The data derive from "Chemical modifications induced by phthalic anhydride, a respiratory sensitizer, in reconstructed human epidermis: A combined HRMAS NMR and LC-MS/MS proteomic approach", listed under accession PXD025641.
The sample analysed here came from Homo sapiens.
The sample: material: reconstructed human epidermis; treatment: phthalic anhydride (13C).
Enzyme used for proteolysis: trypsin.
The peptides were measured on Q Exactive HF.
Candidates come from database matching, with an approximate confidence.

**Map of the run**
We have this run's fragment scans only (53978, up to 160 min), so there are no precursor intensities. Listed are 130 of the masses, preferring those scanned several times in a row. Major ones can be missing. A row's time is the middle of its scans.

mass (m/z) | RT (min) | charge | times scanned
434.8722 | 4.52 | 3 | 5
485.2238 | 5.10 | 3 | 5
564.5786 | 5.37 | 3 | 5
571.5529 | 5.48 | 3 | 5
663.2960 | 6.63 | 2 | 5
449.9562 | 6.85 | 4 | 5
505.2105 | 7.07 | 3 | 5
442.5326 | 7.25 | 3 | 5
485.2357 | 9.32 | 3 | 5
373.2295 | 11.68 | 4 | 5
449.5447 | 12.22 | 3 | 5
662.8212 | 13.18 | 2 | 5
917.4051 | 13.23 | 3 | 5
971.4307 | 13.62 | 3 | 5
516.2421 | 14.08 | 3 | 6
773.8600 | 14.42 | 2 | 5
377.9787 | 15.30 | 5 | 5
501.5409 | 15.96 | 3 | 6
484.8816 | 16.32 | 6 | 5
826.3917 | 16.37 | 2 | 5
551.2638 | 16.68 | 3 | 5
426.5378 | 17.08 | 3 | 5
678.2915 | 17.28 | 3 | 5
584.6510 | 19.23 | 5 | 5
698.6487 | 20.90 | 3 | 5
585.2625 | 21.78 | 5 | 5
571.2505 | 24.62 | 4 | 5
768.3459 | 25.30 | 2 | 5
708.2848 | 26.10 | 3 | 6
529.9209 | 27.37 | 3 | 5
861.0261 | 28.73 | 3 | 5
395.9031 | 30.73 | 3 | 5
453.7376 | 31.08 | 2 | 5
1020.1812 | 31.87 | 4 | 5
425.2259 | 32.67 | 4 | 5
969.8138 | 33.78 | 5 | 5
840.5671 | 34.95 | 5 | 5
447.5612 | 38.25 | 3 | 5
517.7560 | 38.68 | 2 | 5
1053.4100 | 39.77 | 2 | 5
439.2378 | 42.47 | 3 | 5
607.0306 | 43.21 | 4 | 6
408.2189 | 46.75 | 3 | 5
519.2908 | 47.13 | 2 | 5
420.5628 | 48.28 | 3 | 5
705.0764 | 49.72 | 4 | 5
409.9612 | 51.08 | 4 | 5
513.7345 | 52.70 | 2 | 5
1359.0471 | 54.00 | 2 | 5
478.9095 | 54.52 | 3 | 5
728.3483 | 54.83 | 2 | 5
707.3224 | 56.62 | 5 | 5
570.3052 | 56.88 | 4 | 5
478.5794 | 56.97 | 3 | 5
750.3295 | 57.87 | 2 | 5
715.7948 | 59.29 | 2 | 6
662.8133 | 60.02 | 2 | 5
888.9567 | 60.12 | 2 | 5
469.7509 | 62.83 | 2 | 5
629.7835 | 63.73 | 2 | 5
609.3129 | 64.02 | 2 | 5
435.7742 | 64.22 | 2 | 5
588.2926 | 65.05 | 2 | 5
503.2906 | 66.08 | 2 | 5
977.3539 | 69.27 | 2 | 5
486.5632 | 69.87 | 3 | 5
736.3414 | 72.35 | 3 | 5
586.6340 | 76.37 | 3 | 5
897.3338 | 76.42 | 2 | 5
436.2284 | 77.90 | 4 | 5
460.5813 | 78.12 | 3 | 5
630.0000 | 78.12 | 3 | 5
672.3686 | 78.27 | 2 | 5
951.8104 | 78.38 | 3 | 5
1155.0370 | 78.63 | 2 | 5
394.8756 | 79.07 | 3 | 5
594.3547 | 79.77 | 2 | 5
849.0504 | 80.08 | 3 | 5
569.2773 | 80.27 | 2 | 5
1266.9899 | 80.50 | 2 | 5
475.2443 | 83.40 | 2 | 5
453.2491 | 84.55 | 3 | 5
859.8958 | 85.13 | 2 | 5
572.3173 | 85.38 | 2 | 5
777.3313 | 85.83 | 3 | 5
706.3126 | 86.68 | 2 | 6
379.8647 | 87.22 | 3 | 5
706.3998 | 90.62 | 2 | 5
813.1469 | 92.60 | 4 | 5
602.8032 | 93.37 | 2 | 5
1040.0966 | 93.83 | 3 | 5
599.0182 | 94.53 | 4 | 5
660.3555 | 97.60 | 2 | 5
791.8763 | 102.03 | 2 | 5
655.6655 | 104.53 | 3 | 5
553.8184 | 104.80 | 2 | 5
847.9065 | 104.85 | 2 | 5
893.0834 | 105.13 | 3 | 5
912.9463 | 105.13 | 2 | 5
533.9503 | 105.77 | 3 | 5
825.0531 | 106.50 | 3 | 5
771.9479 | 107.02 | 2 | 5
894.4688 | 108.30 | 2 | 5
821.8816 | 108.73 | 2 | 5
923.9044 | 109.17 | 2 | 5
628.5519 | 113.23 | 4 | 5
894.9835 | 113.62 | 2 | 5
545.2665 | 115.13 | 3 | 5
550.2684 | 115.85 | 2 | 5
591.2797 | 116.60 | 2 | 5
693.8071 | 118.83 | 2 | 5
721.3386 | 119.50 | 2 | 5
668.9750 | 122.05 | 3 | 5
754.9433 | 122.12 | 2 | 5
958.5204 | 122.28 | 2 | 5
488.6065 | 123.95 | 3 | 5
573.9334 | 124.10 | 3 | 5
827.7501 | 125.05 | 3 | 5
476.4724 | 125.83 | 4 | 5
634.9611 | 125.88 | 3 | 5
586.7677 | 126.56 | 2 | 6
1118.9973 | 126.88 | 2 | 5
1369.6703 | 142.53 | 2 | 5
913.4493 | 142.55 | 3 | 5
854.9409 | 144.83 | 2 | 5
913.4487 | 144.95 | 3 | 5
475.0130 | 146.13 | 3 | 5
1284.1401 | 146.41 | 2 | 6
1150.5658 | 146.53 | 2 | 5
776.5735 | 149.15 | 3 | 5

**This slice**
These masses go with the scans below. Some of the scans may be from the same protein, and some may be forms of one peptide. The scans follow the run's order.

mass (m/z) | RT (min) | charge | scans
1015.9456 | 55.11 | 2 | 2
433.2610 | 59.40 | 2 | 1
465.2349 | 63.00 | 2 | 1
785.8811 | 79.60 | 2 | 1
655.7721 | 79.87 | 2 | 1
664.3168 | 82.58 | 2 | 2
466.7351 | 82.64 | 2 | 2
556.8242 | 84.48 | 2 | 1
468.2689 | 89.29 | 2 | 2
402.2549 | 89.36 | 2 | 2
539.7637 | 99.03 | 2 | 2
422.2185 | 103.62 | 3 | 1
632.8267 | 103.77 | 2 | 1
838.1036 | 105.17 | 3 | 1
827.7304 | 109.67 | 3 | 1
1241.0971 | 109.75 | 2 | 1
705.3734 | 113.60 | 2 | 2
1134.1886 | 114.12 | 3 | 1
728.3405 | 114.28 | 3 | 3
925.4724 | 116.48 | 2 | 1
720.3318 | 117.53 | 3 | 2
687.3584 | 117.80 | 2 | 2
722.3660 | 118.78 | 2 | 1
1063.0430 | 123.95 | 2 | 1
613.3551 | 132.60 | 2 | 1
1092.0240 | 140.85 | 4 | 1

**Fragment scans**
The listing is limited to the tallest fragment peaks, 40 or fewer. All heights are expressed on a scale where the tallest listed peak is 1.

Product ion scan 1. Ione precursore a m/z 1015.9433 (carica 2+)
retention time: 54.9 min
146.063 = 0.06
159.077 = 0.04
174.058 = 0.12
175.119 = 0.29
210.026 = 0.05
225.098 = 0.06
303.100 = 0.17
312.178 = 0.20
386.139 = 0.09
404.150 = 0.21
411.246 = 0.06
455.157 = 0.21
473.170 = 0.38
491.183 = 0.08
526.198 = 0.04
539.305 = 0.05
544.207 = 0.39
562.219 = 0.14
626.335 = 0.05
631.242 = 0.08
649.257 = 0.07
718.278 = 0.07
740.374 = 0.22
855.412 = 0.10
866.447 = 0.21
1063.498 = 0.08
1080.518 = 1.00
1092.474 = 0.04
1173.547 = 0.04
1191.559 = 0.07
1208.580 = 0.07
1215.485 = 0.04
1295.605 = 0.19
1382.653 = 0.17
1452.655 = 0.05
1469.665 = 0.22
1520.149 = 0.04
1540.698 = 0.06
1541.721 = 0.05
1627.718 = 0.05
Peptide: [+42.0106]-METSASSSQPQDNSQVHR
Estimated confidence: 99%
Could also be: n/a
Protein: Transmembrane protein 40 (TMEM40, Q8WWA1)
Fragment assignments:
146.063,a1+
159.077,SA internal
174.058,b1+
175.119,y1+
303.100,b2+
312.178,y2+
386.139,b3-H2O+
404.150,b3+
411.246,y3+
473.170,b4-H2O+
491.183,b4+
539.305,y4+
544.207,b5-H2O+
562.219,b5+
626.335,y5+
631.242,b6-H2O+
649.257,b6+
718.278,b7-H2O+
740.374,y6+
855.412,y7+
1063.498,y9-NH3+
1080.518,y9+
1191.559,y10-NH3+
1208.580,y10+
1295.605,y11+
1382.653,y12+
1452.655,y13-NH3+
1469.665,y13+
1540.698,y14+
1627.718,y15+

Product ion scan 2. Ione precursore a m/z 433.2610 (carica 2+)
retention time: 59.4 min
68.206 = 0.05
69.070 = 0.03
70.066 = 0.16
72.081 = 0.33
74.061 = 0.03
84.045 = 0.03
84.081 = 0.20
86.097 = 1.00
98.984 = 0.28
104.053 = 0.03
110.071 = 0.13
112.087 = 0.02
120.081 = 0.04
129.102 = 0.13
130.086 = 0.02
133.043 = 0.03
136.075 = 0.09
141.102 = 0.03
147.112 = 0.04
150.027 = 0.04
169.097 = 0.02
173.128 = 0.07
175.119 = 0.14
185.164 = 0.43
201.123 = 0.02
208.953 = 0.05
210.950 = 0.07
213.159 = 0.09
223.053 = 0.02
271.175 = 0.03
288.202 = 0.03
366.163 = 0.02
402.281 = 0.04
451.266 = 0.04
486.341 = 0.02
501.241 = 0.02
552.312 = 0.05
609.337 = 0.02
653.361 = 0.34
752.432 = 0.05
Peptide: IVTTYIR
Estimated confidence: 99%
Could also be: n/a
Protein: Dynamin-2 (DNM2, P50570)
Fragment assignments:
72.081,imm(V)
74.061,imm(T)
86.097,imm(L/I)
112.087,imm(R-NH3)
136.075,imm(Y)
173.128,VT-CO internal
175.119,y1+
185.164,a2+
201.123,VT internal
213.159,b2+
271.175,y2-NH3+
288.202,y2+
366.163,TTY internal
451.266,y3+
552.312,y4+
653.361,y5+
752.432,y6+

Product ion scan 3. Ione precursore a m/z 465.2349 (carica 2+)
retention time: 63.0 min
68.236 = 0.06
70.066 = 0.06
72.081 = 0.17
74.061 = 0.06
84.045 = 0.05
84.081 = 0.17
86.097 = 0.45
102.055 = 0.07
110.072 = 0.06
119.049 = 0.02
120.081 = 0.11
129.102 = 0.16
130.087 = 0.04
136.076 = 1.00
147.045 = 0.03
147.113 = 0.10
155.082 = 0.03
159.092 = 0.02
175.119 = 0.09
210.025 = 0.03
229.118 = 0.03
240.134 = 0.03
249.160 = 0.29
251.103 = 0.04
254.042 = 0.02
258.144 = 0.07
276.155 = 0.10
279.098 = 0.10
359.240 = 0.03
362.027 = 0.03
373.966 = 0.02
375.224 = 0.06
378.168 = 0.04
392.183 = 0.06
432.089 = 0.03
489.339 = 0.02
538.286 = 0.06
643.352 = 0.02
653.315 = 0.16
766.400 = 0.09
Peptide: YLDYVEK
Estimated confidence: 99%
Could also be: n/a
Protein: Serpin B13 (SERPINB13, Q9UIV8)
Fragment assignments:
72.081,imm(V)
84.045,imm(E-H2O)
84.081,imm(K-NH3)
86.097,imm(L/I)
102.055,imm(E)
129.102,y1-H2O+
130.087,y1-NH3+
136.076,imm(Y)
147.113,y1+
229.118,LD internal
249.160,a2+
251.103,DY-CO internal
258.144,y2-H2O+
276.155,y2+
279.098,DY internal
375.224,y3+
378.168,DYV internal
392.183,b3+
538.286,y4+
653.315,y5+
766.400,y6+

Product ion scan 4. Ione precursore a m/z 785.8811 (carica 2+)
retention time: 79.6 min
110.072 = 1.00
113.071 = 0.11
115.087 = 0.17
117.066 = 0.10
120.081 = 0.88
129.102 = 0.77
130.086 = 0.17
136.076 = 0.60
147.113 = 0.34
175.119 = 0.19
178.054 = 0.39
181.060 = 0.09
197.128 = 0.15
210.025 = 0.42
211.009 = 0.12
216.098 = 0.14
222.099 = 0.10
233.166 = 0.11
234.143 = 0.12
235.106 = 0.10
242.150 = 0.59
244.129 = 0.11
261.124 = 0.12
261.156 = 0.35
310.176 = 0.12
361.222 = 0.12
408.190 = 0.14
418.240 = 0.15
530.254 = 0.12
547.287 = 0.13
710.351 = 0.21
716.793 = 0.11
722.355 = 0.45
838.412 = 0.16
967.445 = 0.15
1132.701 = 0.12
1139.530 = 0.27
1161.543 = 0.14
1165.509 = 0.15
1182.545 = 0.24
Peptide: AGLFSQEQYER[+0.9840]NK
Estimated confidence: 90%
Could also be: n/a
Protein: Transmembrane protein 40 (TMEM40, Q8WWA1)
Fragment assignments:
120.081,imm(F)
129.102,y1-H2O+
130.086,y1-NH3+
136.076,imm(Y)
147.113,y1+
216.098,SQ internal
235.106,FS internal
242.150,b3+
244.129,y2-NH3+
261.156,y2+
418.240,y3+
530.254,y4-NH3+
547.287,y4+
710.351,y5+
838.412,y6+
967.445,y7+
1165.509,y9-NH3+
1182.545,y9+

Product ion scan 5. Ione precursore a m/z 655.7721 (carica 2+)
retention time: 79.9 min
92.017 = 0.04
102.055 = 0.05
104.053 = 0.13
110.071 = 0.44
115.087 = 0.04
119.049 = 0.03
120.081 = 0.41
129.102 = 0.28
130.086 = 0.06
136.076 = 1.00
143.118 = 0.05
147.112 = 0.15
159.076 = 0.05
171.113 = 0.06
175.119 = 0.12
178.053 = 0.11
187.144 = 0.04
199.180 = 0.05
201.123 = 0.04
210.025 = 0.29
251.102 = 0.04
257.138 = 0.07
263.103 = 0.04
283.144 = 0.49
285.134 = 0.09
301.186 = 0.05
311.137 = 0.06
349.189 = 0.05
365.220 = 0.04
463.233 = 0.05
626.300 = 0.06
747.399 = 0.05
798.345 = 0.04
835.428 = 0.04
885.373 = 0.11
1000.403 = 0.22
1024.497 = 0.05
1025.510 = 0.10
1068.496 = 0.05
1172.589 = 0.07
Peptide: YFDSGDYNMAK
Estimated confidence: 99%
Could also be: n/a
Protein: Alpha-endosulfine (ENSA, O43768) (or a close relative)
Fragment assignments:
104.053,imm(M)
120.081,imm(F)
129.102,y1-H2O+
130.086,y1-NH3+
136.076,imm(Y)
147.112,y1+
201.123,y2-NH3+
263.103,FD internal
283.144,a2+
311.137,b2+
349.189,y3+
463.233,y4+
626.300,y5+
798.345,y7+
885.373,y8+
1000.403,y9+

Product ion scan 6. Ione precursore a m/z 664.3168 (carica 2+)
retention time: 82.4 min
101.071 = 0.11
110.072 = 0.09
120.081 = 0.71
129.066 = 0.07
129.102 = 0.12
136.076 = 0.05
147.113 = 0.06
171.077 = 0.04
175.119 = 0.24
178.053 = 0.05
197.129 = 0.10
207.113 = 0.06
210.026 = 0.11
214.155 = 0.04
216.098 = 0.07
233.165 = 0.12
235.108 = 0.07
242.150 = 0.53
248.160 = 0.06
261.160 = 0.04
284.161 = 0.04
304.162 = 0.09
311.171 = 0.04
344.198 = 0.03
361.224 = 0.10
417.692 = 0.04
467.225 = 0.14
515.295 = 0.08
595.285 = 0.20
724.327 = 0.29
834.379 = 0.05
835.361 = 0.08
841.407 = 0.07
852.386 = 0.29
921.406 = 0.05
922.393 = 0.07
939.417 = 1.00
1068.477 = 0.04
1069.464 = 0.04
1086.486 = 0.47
Against scan 4, this peptide measures about 243.13 Da lighter. Recurring here: scan 4's b3+. Moved by the same mass: that scan's y4+ to 304.162 (y2+ here), y5+ to 467.225 (y3+ here), y6+ to 595.285 (y4+ here), y7+ to 724.327 (y5+ here), y9+ to 939.417 (y7+ here).
Peptide: AGLFSQEQYER
Estimated confidence: 99%
Could also be: n/a
Protein: Transmembrane protein 40 (TMEM40, Q8WWA1)
Fragment assignments:
101.071,a2+
120.081,imm(F)
129.066,b2+
136.076,imm(Y)
175.119,y1+
207.113,FS-CO internal
214.155,a3+
216.098,SQ internal
233.165,LF-CO internal
235.108,FS internal
242.150,b3+
261.160,LF internal
304.162,y2+
417.692,y6-H2O++
467.225,y3+
595.285,y4+
724.327,y5+
834.379,y6-H2O+
835.361,y6-NH3+
852.386,y6+
921.406,y7-H2O+
922.393,y7-NH3+
939.417,y7+
1068.477,y8-H2O+
1069.464,y8-NH3+
1086.486,y8+

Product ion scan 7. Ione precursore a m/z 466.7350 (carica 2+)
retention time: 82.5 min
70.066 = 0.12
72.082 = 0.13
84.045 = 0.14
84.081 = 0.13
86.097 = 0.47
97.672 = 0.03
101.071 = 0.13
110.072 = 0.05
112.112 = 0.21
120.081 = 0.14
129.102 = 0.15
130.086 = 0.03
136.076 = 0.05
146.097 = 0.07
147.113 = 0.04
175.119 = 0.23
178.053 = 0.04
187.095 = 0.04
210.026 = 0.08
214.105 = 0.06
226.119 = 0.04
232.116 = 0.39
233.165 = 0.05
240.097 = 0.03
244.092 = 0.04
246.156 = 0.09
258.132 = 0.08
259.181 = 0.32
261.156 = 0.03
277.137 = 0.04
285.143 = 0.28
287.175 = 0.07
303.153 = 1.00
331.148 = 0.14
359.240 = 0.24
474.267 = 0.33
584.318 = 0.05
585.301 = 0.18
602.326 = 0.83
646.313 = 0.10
Peptide: VC[+57.0215]AGEGLAR
Estimated confidence: 98%
Could also be: n/a
Protein: Cytochrome P450 2E1 (CYP2E1, P05181)
Fragment assignments:
72.082,imm(V)
84.045,imm(E-H2O)
86.097,imm(L/I)
175.119,y1+
244.092,GEG internal
246.156,y2+
359.240,y3+
584.318,y6-H2O+
585.301,y6-NH3+
602.326,y6+

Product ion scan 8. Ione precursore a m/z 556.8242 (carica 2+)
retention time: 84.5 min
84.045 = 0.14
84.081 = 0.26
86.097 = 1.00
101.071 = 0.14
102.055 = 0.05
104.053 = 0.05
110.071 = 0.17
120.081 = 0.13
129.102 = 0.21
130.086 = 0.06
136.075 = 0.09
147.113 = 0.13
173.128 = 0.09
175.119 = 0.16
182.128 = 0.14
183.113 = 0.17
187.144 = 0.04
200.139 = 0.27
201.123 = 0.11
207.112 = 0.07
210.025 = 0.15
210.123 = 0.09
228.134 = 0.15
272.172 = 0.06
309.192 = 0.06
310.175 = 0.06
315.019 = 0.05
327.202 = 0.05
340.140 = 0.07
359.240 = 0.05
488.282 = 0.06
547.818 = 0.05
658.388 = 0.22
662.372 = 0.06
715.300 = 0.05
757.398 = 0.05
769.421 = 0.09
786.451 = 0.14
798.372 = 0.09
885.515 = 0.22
Peptide: QVVQGLEALR
Estimated confidence: 99%
Could also be: n/a
Protein: Kinesin light chain 3 (KLC3, Q6P597)
Fragment assignments:
84.045,imm(E-H2O)
86.097,imm(L/I)
101.071,a1+
102.055,imm(E)
175.119,y1+
200.139,a2+
210.123,b2-H2O+
228.134,b2+
309.192,b3-H2O+
310.175,b3-NH3+
327.202,b3+
359.240,y3+
488.282,y4+
547.818,parent-H2O++
658.388,y6+
769.421,y7-NH3+
786.451,y7+
885.515,y8+

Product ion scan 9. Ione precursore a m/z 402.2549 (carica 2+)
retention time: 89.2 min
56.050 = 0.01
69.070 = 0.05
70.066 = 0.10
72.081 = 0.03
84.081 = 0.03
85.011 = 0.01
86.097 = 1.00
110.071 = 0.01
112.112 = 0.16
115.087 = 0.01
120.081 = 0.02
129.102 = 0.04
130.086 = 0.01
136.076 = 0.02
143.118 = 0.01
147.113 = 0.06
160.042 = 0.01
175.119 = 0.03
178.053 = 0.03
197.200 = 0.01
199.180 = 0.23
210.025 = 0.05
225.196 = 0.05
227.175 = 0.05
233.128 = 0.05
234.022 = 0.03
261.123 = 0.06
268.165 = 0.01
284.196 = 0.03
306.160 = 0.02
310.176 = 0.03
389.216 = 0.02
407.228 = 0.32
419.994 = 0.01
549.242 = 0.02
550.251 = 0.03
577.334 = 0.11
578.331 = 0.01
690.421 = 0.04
Peptide: ILGIPYK
Estimated confidence: 99%
Could also be: n/a
Protein: Serpin B13 (SERPINB13, Q9UIV8)
Fragment assignments:
70.066,imm(P)
84.081,imm(K-NH3)
86.097,imm(L/I)
129.102,y1-H2O+
130.086,y1-NH3+
136.076,imm(Y)
147.113,y1+
199.180,a2+
227.175,b2+
233.128,PY-CO internal
261.123,PY internal
268.165,GIP internal
284.196,b3+
310.176,y2+
389.216,y3-H2O+
407.228,y3+
577.334,y5+
690.421,y6+

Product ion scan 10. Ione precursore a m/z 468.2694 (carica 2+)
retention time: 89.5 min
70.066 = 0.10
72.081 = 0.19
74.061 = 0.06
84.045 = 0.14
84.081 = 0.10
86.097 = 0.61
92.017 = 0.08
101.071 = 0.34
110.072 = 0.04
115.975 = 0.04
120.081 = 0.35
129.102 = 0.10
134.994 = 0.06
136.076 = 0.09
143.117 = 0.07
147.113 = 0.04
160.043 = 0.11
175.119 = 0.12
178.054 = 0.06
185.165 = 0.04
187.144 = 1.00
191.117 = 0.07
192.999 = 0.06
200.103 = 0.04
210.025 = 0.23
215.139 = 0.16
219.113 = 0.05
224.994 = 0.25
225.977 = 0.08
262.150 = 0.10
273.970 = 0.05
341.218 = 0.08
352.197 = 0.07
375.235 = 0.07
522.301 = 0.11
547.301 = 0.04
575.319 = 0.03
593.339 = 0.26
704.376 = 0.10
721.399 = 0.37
Peptide: TLQAFLSR
Estimated confidence: 99%
Could also be: n/a
Protein: Three prime repair exonuclease 2 (TREX2, Q9BQ50)
Fragment assignments:
74.061,a1+
84.045,imm(Q-NH3)
86.097,imm(L/I)
101.071,imm(Q)
120.081,imm(F)
175.119,y1+
187.144,a2+
191.117,AF-CO internal
200.103,QA internal
215.139,b2+
219.113,AF internal
262.150,y2+
352.197,y6-H2O++
375.235,y3+
522.301,y4+
593.339,y5+
704.376,y6-NH3+
721.399,y6+

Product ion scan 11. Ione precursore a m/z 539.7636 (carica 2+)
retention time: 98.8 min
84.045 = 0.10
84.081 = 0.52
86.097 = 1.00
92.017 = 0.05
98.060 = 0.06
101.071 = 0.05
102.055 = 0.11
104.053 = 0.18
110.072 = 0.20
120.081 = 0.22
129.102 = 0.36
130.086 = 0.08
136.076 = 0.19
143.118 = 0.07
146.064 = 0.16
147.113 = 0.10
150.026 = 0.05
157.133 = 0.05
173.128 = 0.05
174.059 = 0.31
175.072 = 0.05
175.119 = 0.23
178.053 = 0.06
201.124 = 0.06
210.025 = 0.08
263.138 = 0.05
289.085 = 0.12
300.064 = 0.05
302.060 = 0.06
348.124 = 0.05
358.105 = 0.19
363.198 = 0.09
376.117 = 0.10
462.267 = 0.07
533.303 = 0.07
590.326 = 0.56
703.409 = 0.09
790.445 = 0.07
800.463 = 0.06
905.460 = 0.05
Peptide: [+42.0106]-MDSLGAVSTR
Estimated confidence: 99%
Could also be: n/a
Protein: Serpin B13 (SERPINB13, Q9UIV8)
Fragment assignments:
86.097,imm(L/I)
104.053,imm(M)
146.064,a1+
173.128,SL-CO internal
174.059,b1+
175.119,y1+
201.124,SL internal
289.085,b2+
348.124,a3+
358.105,b3-H2O+
363.198,y3+
376.117,b3+
462.267,y4+
533.303,y5+
590.326,y6+
703.409,y7+
790.445,y8+
905.460,y9+

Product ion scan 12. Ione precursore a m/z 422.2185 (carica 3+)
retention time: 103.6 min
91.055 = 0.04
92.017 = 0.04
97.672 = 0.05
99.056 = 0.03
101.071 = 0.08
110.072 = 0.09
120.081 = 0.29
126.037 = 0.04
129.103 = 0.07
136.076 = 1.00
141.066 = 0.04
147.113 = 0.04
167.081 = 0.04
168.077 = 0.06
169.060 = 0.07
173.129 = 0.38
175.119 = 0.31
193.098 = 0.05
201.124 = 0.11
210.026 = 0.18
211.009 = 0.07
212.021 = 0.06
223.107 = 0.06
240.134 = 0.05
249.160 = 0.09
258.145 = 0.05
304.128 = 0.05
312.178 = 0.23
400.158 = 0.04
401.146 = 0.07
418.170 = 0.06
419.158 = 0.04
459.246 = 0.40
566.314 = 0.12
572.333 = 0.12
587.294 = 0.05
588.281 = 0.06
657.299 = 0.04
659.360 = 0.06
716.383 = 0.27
Peptide: QGYSLGSLFHR
Estimated confidence: 99%
Could also be: n/a
Protein: Three prime repair exonuclease 2 (TREX2, Q9BQ50)
Fragment assignments:
101.071,a1+
110.072,imm(H)
120.081,imm(F)
136.076,imm(Y)
168.077,b2-H2O+
169.060,b2-NH3+
173.129,SL-CO internal
175.119,y1+
201.124,SL internal
240.134,SLG-H2O internal
258.145,SLG internal
312.178,y2+
418.170,b4-H2O+
419.158,b4-NH3+
459.246,y3+
572.333,y4+
588.281,b6-H2O+
659.360,y5+
716.383,y6+

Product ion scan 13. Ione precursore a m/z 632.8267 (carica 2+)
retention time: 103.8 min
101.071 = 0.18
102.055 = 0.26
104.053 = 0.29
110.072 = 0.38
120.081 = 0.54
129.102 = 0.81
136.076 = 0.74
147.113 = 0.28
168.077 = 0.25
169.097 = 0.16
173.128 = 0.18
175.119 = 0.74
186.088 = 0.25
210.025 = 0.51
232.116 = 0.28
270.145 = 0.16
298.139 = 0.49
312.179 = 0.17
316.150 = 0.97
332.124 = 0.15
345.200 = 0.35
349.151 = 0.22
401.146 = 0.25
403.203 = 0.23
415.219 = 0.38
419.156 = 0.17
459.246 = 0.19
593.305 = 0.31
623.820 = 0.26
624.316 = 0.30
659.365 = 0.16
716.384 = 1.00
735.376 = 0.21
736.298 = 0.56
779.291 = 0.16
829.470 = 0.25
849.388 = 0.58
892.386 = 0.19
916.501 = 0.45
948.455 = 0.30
The same neutral mass as scan 12, in a different charge state and at about the same time. The peaks in common include that scan's y1+, y2+, y3+, y5+ and y6+.
Peptide: QGYSLGSLFHR
Estimated confidence: 99%
Could also be: n/a
Protein: Three prime repair exonuclease 2 (TREX2, Q9BQ50)
Fragment assignments:
101.071,a1+
110.072,imm(H)
120.081,imm(F)
136.076,imm(Y)
168.077,b2-H2O+
175.119,y1+
186.088,b2+
312.179,y2+
332.124,b3-NH3+
349.151,b3+
419.156,b4-NH3+
459.246,y3+
623.820,parent-H2O++
624.316,parent-NH3++
659.365,y5+
716.384,y6+
829.470,y7+
916.501,y8+

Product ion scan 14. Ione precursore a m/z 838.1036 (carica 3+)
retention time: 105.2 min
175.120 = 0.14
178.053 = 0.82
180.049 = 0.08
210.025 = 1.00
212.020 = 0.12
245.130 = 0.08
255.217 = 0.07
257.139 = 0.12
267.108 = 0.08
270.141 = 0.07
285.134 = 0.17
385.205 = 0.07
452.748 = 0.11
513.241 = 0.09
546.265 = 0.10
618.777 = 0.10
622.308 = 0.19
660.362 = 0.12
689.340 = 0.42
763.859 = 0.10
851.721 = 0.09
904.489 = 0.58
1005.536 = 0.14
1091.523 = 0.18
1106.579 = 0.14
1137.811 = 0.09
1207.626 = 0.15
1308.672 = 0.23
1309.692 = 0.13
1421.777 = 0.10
Peptide: HFSIHPDTGVITTTTPFLDREK
Estimated confidence: 90%
Could also be: n/a
Protein: Desmocollin-1 (DSC1, Q08554)
Fragment assignments:
257.139,a2+
285.134,b2+
452.748,y7++
546.265,b10++
622.308,b5+
660.362,y5+
904.489,y7+
1005.536,y8+
1091.523,b10+
1106.579,y9+
1207.626,y10+
1308.672,y11+
1421.777,y12+

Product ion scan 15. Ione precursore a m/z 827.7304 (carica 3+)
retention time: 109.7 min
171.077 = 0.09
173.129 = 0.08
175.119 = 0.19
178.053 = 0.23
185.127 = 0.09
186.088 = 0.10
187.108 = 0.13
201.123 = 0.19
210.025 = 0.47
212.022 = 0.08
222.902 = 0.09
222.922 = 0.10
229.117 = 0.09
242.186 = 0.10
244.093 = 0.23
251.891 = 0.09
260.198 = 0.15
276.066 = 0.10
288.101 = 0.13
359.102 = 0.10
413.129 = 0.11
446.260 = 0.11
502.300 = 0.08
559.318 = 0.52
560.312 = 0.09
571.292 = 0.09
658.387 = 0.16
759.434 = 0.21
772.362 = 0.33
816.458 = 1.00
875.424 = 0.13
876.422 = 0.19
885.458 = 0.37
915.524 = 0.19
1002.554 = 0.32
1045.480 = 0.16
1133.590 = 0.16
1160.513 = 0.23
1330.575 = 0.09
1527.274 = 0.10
Peptide: LPMQTSNIC[+57.0215]DTSMSVGTVGGQGIK
Estimated confidence: 99%
Could also be: n/a
Protein: Desmocollin-1 (DSC1, Q08554)
Fragment assignments:
173.129,TV-CO internal
186.088,GQ internal
187.108,SV internal
201.123,TV internal
242.186,y2-H2O+
260.198,y2+
276.066,C[+57.0215]D internal
502.300,y5+
559.318,y6+
571.292,b5+
658.387,y7+
759.434,y8+
772.362,b7+
816.458,y9+
885.458,b8+
915.524,y10+
1002.554,y11+
1045.480,b9+
1133.590,y12+
1160.513,b10+
1330.575,b12-H2O+

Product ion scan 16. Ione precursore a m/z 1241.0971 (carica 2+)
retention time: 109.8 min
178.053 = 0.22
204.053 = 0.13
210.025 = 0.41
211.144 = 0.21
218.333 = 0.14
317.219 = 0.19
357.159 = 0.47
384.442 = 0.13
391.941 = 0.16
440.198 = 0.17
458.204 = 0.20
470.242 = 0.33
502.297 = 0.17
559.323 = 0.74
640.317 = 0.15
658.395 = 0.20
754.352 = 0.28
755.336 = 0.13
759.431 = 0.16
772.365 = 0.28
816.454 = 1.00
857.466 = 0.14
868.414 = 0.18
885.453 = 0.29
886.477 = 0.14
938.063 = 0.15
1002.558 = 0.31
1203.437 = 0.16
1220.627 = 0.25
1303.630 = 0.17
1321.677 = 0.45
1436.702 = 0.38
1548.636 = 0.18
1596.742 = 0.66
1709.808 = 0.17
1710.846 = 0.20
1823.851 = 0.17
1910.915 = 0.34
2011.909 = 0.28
The same neutral mass as scan 15, in a different charge state and at about the same time. Shared peaks include scan 15's b7+, b8+, y5+, y6+, y7+, y8+, y9+ and y11+.
Peptide: LPMQTSNIC[+57.0215]DTSMSVGTVGGQGIK
Estimated confidence: 99%
Could also be: n/a
Protein: Desmocollin-1 (DSC1, Q08554)
Fragment assignments:
211.144,b2+
317.219,y3+
357.159,PMQ internal
458.204,PMQT internal
470.242,b4+
502.297,y5+
559.323,y6+
640.317,b6-H2O+
658.395,y7+
754.352,b7-H2O+
755.336,b7-NH3+
759.431,y8+
772.365,b7+
816.454,y9+
868.414,b8-NH3+
885.453,b8+
1002.558,y11+
1220.627,y13+
1321.677,y14+
1436.702,y15+
1548.636,b14-H2O+
1596.742,y16+
1709.808,y17+
1823.851,y18+
1910.915,y19+
2011.909,y20+

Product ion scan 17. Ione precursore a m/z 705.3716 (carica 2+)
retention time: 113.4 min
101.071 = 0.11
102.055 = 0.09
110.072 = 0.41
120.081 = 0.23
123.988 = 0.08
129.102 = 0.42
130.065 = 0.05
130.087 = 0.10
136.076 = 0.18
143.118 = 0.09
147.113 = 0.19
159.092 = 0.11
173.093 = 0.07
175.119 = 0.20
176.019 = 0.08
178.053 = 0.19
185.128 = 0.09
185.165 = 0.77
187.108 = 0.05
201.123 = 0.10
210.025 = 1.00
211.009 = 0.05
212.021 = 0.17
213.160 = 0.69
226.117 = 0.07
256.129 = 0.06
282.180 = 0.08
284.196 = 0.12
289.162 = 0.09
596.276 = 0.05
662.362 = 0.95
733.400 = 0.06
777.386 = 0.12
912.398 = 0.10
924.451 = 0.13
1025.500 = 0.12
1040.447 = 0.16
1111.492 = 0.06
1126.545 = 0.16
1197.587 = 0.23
Peptide: VLATTFDPYLGGR
Estimated confidence: 90%
Could also be: n/a
Protein: Heat shock 70 kDa protein 4L (HSPA4L, O95757)
Fragment assignments:
120.081,imm(F)
136.076,imm(Y)
173.093,AT internal
175.119,y1+
185.128,LA internal
185.165,a2+
213.160,b2+
284.196,b3+
289.162,y3+
662.362,y6+
777.386,y7+
924.451,y8+
1025.500,y9+
1126.545,y10+
1197.587,y11+

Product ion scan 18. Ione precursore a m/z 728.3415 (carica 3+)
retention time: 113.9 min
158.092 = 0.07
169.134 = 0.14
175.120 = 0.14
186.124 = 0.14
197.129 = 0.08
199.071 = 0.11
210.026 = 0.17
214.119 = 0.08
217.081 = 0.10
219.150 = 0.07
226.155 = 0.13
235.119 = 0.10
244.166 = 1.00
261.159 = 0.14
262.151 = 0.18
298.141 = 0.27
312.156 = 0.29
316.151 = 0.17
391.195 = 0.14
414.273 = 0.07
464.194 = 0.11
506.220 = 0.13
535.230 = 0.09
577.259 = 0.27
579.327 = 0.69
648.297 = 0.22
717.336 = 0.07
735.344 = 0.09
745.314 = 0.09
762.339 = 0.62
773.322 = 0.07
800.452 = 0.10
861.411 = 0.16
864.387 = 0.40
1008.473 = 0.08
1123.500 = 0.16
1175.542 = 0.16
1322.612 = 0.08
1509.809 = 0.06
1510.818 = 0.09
Peptide: YYHASLEPVDFVNAADESR
Estimated confidence: 99%
Could also be: n/a
Protein: Serpin B13 (SERPINB13, Q9UIV8)
Fragment assignments:
158.092,y1-NH3+
169.134,PV-CO internal
175.120,y1+
186.124,VN-CO internal
197.129,PV internal
199.071,ES-H2O internal
214.119,VN internal
217.081,ES internal
262.151,y2+
312.156,PVD internal
391.195,y3+
464.194,b3+
506.220,y4+
535.230,b4+
577.259,y5+
648.297,y6+
717.336,b6-H2O+
735.344,b6+
745.314,y7-NH3+
762.339,y7+
861.411,y8+
864.387,b7+
1008.473,y9+
1123.500,y10+
1175.542,b10+
1322.612,b11+

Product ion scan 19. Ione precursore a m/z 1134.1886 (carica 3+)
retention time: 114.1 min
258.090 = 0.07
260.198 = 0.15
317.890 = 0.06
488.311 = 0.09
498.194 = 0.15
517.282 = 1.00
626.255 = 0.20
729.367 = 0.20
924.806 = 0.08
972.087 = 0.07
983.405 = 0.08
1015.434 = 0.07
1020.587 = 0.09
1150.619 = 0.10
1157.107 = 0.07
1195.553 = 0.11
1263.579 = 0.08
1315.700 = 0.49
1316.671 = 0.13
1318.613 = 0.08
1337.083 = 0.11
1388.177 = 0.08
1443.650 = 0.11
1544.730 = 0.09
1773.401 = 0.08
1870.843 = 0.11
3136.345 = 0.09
Peptide: SDSAHQIDEVLHFNEFSQNESKEPDPC[+57.0215]LK
Estimated confidence: 90%
Could also be: n/a
Protein: Serpin B12 (SERPINB12, Q96P63)
Fragment assignments:
258.090,PC[+57.0215] internal
260.198,y2+
498.194,b5+
517.282,y4+
626.255,b6+
729.367,y6+
983.405,b9+
1195.553,b11+
1263.579,b22-NH3++
1388.177,y23++
1443.650,y24-NH3++

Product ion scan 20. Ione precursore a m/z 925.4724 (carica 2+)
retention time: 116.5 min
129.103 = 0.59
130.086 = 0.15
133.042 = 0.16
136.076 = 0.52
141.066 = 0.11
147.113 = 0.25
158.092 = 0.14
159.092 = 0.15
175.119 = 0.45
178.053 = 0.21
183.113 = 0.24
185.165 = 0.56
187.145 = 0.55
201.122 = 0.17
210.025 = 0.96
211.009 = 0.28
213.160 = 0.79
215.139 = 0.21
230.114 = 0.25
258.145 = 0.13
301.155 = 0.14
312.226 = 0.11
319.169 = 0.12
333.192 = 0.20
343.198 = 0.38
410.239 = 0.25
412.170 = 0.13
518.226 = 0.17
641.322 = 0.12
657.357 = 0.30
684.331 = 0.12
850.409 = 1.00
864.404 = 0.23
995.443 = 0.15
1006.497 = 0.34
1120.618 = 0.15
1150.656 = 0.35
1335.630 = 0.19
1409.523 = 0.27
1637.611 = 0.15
Peptide: TIQTAESLGVPYEQWK
Estimated confidence: 85%
Could also be: something unlisted 15%
Protein: 6-phosphofructo-2-kinase/fructose-2,6-bisphosphatase 2 (PFKFB2, O60825)
Fragment assignments:
129.103,y1-H2O+
130.086,y1-NH3+
136.076,imm(Y)
147.113,y1+
159.092,imm(W)
187.145,a2+
215.139,b2+
258.145,SLG internal
333.192,y2+
343.198,b3+
518.226,PYEQ internal
850.409,y6+
1006.497,y8+

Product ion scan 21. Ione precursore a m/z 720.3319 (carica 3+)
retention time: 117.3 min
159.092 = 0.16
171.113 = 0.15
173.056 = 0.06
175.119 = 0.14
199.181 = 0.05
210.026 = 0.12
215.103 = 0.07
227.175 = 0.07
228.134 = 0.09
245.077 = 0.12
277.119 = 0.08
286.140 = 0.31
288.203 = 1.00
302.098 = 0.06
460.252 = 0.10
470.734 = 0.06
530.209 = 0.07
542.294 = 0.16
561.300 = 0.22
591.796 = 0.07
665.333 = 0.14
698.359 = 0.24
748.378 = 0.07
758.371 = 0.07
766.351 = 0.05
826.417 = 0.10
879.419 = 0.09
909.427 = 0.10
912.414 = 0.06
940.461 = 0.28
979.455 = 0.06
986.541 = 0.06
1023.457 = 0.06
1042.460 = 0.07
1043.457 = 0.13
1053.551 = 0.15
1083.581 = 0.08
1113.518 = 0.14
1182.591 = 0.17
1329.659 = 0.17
Peptide: LGDEDNWFEINQHTGDLR
Estimated confidence: 99%
Could also be: n/a
Protein: Desmocollin-1 (DSC1, Q08554)
Fragment assignments:
159.092,imm(W)
171.113,b2+
173.056,GD internal
175.119,y1+
228.134,IN internal
245.077,DE internal
277.119,FE internal
286.140,b3+
288.203,y2+
302.098,GDE internal
460.252,y4+
470.734,y8++
530.209,b5+
561.300,y5+
591.796,y10++
665.333,y11++
698.359,y6+
758.371,y12++
826.417,y7+
940.461,y8+
1023.457,y17++
1053.551,y9+
1182.591,y10+
1329.659,y11+

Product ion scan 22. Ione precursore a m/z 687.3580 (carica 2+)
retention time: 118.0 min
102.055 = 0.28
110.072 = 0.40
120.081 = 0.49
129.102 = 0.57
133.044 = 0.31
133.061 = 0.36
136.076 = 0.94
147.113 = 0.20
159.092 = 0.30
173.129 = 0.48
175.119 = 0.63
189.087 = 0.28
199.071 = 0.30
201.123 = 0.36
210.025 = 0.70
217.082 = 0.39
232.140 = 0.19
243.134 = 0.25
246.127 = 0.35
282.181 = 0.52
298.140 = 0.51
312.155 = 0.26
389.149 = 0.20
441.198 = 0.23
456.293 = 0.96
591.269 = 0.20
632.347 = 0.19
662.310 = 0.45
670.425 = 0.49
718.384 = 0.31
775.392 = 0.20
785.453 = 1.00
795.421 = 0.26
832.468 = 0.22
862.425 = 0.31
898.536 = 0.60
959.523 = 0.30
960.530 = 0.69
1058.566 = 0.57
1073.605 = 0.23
Peptide: DTVC[+57.0215]LDTLPALR
Estimated confidence: 99%
Could also be: n/a
Protein: Three prime repair exonuclease 2 (TREX2, Q9BQ50)
Fragment assignments:
133.044,imm(C(cam))
175.119,y1+
189.087,a2+
199.071,b2-H2O+
217.082,b2+
282.181,LPA internal
298.140,b3-H2O+
389.149,C[+57.0215]LD internal
456.293,y4+
670.425,y6+
785.453,y7+
898.536,y8+
1058.566,y9+

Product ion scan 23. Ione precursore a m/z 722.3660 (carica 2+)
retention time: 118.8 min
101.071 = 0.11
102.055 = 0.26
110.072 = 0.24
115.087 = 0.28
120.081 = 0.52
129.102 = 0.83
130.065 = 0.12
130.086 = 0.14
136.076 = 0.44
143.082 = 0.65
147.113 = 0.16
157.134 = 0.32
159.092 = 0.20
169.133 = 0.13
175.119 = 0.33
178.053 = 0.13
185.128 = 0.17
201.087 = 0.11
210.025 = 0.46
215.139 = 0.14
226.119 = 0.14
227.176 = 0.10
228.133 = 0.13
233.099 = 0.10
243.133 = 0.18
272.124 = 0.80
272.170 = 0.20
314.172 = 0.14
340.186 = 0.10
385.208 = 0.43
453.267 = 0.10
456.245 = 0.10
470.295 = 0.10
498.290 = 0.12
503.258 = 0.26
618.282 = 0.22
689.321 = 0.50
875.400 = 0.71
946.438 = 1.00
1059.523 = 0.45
Peptide: AAELLAWADEQAR
Estimated confidence: 99%
Could also be: n/a
Protein: Three prime repair exonuclease 2 (TREX2, Q9BQ50)
Fragment assignments:
101.071,imm(Q)
102.055,imm(E)
115.087,a2+
143.082,b2+
157.134,LA-CO internal
159.092,imm(W)
175.119,y1+
185.128,LA internal
201.087,AE internal
215.139,EL-CO internal
227.176,LL internal
243.133,EL internal
272.124,b3+
314.172,AEL internal
385.208,b4+
470.295,a5+
498.290,b5+
503.258,y4+
618.282,y5+
689.321,y6+
875.400,y7+
946.438,y8+
1059.523,y9+

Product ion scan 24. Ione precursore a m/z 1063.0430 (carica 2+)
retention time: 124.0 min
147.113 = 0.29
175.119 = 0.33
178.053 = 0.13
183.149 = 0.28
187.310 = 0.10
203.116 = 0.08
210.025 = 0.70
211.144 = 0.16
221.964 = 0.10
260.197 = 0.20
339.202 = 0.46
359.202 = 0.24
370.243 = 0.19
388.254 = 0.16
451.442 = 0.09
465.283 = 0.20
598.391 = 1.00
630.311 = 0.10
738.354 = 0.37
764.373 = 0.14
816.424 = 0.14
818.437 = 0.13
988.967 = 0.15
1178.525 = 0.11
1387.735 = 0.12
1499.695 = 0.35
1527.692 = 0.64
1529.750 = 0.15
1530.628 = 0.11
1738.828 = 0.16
Peptide: [-17.0265]-QRQNLDYNYYSVPIQIK
Estimated confidence: 90%
Could also be: n/a
Protein: Desmocollin-1 (DSC1, Q08554)
Fragment assignments:
147.113,y1+
183.149,PI-CO internal
211.144,PI internal
260.197,y2+
339.202,PIQ internal
370.243,y3-H2O+
388.254,y3+
465.283,y8-H2O++
598.391,y5+
738.354,b6+
1178.525,b9+
1387.735,y11+
1499.695,a12+
1527.692,b12+

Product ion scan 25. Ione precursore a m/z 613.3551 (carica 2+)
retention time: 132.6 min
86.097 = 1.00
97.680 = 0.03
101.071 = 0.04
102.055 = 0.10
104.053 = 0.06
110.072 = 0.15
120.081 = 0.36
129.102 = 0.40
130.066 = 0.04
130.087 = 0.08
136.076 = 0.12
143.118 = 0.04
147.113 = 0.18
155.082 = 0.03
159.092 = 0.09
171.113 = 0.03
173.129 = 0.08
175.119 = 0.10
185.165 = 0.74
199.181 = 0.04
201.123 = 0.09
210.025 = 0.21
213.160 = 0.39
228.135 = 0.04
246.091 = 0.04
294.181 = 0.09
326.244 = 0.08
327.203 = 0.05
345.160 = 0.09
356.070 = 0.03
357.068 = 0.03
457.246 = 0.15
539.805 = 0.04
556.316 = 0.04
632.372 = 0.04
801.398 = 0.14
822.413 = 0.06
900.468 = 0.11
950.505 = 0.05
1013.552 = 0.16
Peptide: LVLVNMVYFK
Estimated confidence: 99%
Could also be: n/a
Protein: Serpin B13 (SERPINB13, Q9UIV8)
Fragment assignments:
86.097,imm(L/I)
104.053,imm(M)
120.081,imm(F)
129.102,y1-H2O+
130.087,y1-NH3+
136.076,imm(Y)
147.113,y1+
185.165,a2+
213.160,b2+
246.091,NM internal
294.181,y2+
326.244,b3+
327.203,LVN internal
345.160,VNM internal
457.246,y3+
556.316,y4+
801.398,y6+
900.468,y7+
1013.552,y8+

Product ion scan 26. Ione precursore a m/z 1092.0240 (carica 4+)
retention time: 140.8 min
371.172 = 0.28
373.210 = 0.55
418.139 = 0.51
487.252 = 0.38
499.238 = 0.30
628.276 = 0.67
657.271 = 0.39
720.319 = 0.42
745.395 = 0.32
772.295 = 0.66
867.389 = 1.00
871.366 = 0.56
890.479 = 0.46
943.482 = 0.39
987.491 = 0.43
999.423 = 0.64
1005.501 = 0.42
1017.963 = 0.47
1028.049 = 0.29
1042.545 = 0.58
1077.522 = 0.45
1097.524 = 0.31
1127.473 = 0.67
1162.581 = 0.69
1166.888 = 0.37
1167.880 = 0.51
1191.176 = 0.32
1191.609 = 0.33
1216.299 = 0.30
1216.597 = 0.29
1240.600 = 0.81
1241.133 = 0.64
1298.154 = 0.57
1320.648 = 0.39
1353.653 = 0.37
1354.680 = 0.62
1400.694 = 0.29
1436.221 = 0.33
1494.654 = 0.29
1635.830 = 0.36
Peptide: LYGEQEFPIC[+57.0215]QEYLDGVIQFYHTTIESVDFQKNPEK
Estimated confidence: 90%
Could also be: n/a
Protein: Serpin B12 (SERPINB12, Q96P63)
Fragment assignments:
371.172,PIC[+57.0215] internal
373.210,y3+
418.139,C[+57.0215]QE internal
487.252,y4+
628.276,PIC[+57.0215]QE internal
720.319,b6+
867.389,b7+
890.479,y7+
987.491,y8-H2O+
1005.501,y8+
1077.522,b9+
1097.524,y18-NH3++
1162.581,y19++
1166.888,y29+++
1191.609,y10+
1298.154,y22++
1320.648,y11+
1354.680,y23++
1436.221,y24++
1494.654,b12+
1635.830,y14+

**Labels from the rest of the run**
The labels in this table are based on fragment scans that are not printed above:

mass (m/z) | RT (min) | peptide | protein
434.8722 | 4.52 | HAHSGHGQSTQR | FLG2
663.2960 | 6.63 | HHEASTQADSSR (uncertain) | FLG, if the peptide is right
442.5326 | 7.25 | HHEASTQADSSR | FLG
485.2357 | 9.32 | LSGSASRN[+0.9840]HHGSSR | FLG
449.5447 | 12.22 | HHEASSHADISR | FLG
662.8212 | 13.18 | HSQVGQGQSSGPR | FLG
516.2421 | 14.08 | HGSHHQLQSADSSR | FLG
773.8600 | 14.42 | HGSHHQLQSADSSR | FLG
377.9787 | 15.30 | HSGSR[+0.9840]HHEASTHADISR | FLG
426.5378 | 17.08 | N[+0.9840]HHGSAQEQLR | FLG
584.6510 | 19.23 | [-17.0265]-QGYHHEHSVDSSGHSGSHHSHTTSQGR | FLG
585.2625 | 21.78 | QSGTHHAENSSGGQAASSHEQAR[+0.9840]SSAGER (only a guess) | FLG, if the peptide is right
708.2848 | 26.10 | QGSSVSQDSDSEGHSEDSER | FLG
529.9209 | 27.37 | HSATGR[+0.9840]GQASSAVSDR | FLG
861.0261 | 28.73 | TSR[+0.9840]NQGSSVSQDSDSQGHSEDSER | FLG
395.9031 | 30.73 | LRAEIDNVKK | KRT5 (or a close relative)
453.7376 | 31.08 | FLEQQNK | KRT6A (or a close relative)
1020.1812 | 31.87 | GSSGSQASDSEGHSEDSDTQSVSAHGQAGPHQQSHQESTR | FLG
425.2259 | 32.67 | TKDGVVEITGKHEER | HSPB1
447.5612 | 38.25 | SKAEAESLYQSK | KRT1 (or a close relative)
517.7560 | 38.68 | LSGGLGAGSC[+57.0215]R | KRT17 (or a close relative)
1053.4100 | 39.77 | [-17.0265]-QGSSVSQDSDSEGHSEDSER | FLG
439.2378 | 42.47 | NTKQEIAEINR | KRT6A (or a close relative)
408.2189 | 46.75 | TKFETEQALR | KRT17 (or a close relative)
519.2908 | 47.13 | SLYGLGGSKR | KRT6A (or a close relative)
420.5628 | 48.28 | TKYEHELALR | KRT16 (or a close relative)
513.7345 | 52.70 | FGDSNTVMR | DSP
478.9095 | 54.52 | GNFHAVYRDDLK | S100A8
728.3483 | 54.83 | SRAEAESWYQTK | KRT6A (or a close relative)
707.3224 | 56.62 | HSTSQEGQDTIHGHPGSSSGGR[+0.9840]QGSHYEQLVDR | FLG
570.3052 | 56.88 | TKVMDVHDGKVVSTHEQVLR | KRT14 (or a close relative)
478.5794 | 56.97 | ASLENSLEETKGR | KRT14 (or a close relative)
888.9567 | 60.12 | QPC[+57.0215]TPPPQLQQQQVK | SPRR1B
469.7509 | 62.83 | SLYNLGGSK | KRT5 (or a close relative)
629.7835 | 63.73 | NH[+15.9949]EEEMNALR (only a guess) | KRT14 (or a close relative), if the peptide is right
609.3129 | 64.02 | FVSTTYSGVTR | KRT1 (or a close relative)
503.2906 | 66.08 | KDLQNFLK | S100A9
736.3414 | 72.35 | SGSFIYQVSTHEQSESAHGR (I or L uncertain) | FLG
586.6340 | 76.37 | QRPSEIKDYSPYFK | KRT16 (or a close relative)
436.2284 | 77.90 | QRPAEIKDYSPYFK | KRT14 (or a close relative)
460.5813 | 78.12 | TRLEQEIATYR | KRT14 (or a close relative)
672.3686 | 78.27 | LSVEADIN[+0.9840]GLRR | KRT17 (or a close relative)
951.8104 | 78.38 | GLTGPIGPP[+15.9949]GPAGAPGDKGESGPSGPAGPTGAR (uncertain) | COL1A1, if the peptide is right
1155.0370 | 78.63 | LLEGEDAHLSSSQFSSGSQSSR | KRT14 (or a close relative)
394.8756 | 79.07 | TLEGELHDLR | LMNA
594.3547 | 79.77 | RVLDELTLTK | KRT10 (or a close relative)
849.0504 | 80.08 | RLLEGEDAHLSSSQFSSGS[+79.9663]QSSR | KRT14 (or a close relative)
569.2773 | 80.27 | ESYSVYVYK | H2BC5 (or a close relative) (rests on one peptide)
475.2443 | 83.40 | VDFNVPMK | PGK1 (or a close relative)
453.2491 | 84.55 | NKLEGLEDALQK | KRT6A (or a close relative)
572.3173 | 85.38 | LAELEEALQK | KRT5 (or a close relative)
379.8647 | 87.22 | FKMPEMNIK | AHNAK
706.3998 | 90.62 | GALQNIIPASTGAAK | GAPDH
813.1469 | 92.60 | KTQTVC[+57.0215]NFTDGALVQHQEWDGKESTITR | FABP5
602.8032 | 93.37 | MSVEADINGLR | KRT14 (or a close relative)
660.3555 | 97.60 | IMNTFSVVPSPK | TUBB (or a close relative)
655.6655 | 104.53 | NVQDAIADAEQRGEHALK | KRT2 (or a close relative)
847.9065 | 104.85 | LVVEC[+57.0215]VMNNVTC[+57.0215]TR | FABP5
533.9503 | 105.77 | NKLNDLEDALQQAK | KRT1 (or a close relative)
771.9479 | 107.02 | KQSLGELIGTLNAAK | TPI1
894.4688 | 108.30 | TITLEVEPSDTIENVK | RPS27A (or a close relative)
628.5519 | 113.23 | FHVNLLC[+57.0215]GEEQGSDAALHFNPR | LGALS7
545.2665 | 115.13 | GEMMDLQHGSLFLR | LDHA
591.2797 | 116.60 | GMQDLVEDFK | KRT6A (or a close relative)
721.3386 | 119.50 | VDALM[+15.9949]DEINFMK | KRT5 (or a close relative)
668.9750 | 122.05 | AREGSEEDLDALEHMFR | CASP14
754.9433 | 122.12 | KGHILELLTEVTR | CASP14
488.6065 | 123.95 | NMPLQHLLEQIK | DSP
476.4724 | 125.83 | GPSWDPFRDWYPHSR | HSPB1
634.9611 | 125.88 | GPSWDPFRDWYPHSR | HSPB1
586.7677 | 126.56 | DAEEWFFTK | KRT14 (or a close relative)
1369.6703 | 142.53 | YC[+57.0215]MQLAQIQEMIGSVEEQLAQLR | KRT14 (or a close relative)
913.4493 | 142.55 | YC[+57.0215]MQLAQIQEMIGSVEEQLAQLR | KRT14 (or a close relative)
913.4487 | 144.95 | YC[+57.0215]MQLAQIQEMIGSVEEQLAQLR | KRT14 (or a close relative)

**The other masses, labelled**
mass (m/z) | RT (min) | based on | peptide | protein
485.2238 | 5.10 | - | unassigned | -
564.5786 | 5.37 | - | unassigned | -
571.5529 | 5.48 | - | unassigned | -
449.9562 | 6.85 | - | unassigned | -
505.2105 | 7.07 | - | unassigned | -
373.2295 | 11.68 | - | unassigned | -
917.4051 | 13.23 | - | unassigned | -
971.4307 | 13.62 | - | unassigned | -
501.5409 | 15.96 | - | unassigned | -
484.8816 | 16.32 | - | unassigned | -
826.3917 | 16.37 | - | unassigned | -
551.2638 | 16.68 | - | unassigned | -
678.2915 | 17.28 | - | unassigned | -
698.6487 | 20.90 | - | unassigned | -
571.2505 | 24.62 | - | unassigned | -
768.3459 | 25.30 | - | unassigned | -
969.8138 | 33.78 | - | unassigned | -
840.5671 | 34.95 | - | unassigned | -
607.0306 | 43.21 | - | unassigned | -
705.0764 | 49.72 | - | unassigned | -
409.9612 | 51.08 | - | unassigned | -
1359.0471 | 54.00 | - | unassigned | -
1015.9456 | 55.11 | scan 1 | [+42.0106]-METSASSSQPQDNSQVHR | TMEM40
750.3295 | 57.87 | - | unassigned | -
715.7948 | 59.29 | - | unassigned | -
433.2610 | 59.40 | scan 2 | IVTTYIR | DNM2
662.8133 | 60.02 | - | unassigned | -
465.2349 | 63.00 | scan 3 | YLDYVEK | SERPINB13
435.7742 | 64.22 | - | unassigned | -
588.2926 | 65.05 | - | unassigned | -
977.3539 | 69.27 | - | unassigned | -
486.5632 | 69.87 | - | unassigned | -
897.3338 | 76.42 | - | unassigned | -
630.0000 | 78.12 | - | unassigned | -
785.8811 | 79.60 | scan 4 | AGLFSQEQYER[+0.9840]NK | TMEM40
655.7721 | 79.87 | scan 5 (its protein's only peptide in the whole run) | YFDSGDYNMAK | ENSA (or a close relative) (rests on one peptide)
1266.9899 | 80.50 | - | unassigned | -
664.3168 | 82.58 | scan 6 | AGLFSQEQYER | TMEM40
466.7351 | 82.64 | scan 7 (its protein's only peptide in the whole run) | VC[+57.0215]AGEGLAR | CYP2E1 (rests on one peptide)
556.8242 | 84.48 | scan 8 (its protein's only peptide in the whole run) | QVVQGLEALR | KLC3 (rests on one peptide)
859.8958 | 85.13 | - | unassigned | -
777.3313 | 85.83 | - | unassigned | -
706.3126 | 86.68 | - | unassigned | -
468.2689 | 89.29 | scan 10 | TLQAFLSR | TREX2
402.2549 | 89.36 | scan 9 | ILGIPYK | SERPINB13
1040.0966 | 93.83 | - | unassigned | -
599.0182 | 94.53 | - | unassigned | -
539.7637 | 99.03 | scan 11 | [+42.0106]-MDSLGAVSTR | SERPINB13
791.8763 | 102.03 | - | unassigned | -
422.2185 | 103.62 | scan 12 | QGYSLGSLFHR | TREX2
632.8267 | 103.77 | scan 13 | QGYSLGSLFHR | TREX2
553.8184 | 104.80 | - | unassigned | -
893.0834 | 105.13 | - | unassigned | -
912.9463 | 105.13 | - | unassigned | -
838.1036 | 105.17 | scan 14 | HFSIHPDTGVITTTTPFLDREK | DSC1
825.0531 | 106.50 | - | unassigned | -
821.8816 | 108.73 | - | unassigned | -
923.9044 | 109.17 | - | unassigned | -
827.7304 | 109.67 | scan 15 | LPMQTSNIC[+57.0215]DTSMSVGTVGGQGIK | DSC1
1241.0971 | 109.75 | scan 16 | LPMQTSNIC[+57.0215]DTSMSVGTVGGQGIK | DSC1
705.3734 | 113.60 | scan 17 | VLATTFDPYLGGR | HSPA4L
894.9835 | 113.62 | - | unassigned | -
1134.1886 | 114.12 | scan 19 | SDSAHQIDEVLHFNEFSQNESKEPDPC[+57.0215]LK | SERPINB12
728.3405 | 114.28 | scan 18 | YYHASLEPVDFVNAADESR | SERPINB13
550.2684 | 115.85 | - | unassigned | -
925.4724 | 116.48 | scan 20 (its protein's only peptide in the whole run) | TIQTAESLGVPYEQWK | PFKFB2 (rests on one peptide)
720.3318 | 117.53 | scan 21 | LGDEDNWFEINQHTGDLR | DSC1
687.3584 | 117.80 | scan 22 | DTVC[+57.0215]LDTLPALR | TREX2
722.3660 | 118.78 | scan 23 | AAELLAWADEQAR | TREX2
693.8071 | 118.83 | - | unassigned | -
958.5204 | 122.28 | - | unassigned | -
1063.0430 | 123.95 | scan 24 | [-17.0265]-QRQNLDYNYYSVPIQIK | DSC1
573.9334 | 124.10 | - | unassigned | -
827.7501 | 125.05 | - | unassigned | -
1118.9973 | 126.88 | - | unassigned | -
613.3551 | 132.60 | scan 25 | LVLVNMVYFK | SERPINB13
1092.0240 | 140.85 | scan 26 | LYGEQEFPIC[+57.0215]QEYLDGVIQFYHTTIESVDFQKNPEK | SERPINB12
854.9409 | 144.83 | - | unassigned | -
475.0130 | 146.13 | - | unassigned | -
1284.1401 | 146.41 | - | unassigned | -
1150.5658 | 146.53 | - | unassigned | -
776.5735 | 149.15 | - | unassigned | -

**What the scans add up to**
- Scans 1, 4 and 6: 3 peptides of Transmembrane protein 40 (TMEM40, Q8WWA1). These scans cover residues 1-18 and 37-49 of its 233 residues.
- Scans 3, 9, 11, 18 and 25: 5 peptides of Serpin B13 (SERPINB13, Q9UIV8). These scans cover residues 1-10, 120-145, 175-184 and 232-238 of its 391 residues.
- Scans 10, 12, 13, 22 and 23: 4 peptides of Three prime repair exonuclease 2 (TREX2, Q9BQ50). These scans cover residues 100-107, 141-152, 168-178 and 205-217 of its 236 residues.
- Scans 14, 15, 16, 21 and 24: 4 peptides of Desmocollin-1 (DSC1, Q08554). These scans cover residues 293-314, 511-528, 633-649 and 752-775 of its 894 residues.
- Scans 19 and 26: 2 peptides of Serpin B12 (SERPINB12, Q96P63). These scans cover residues 48-76 and 118-153 of its 405 residues.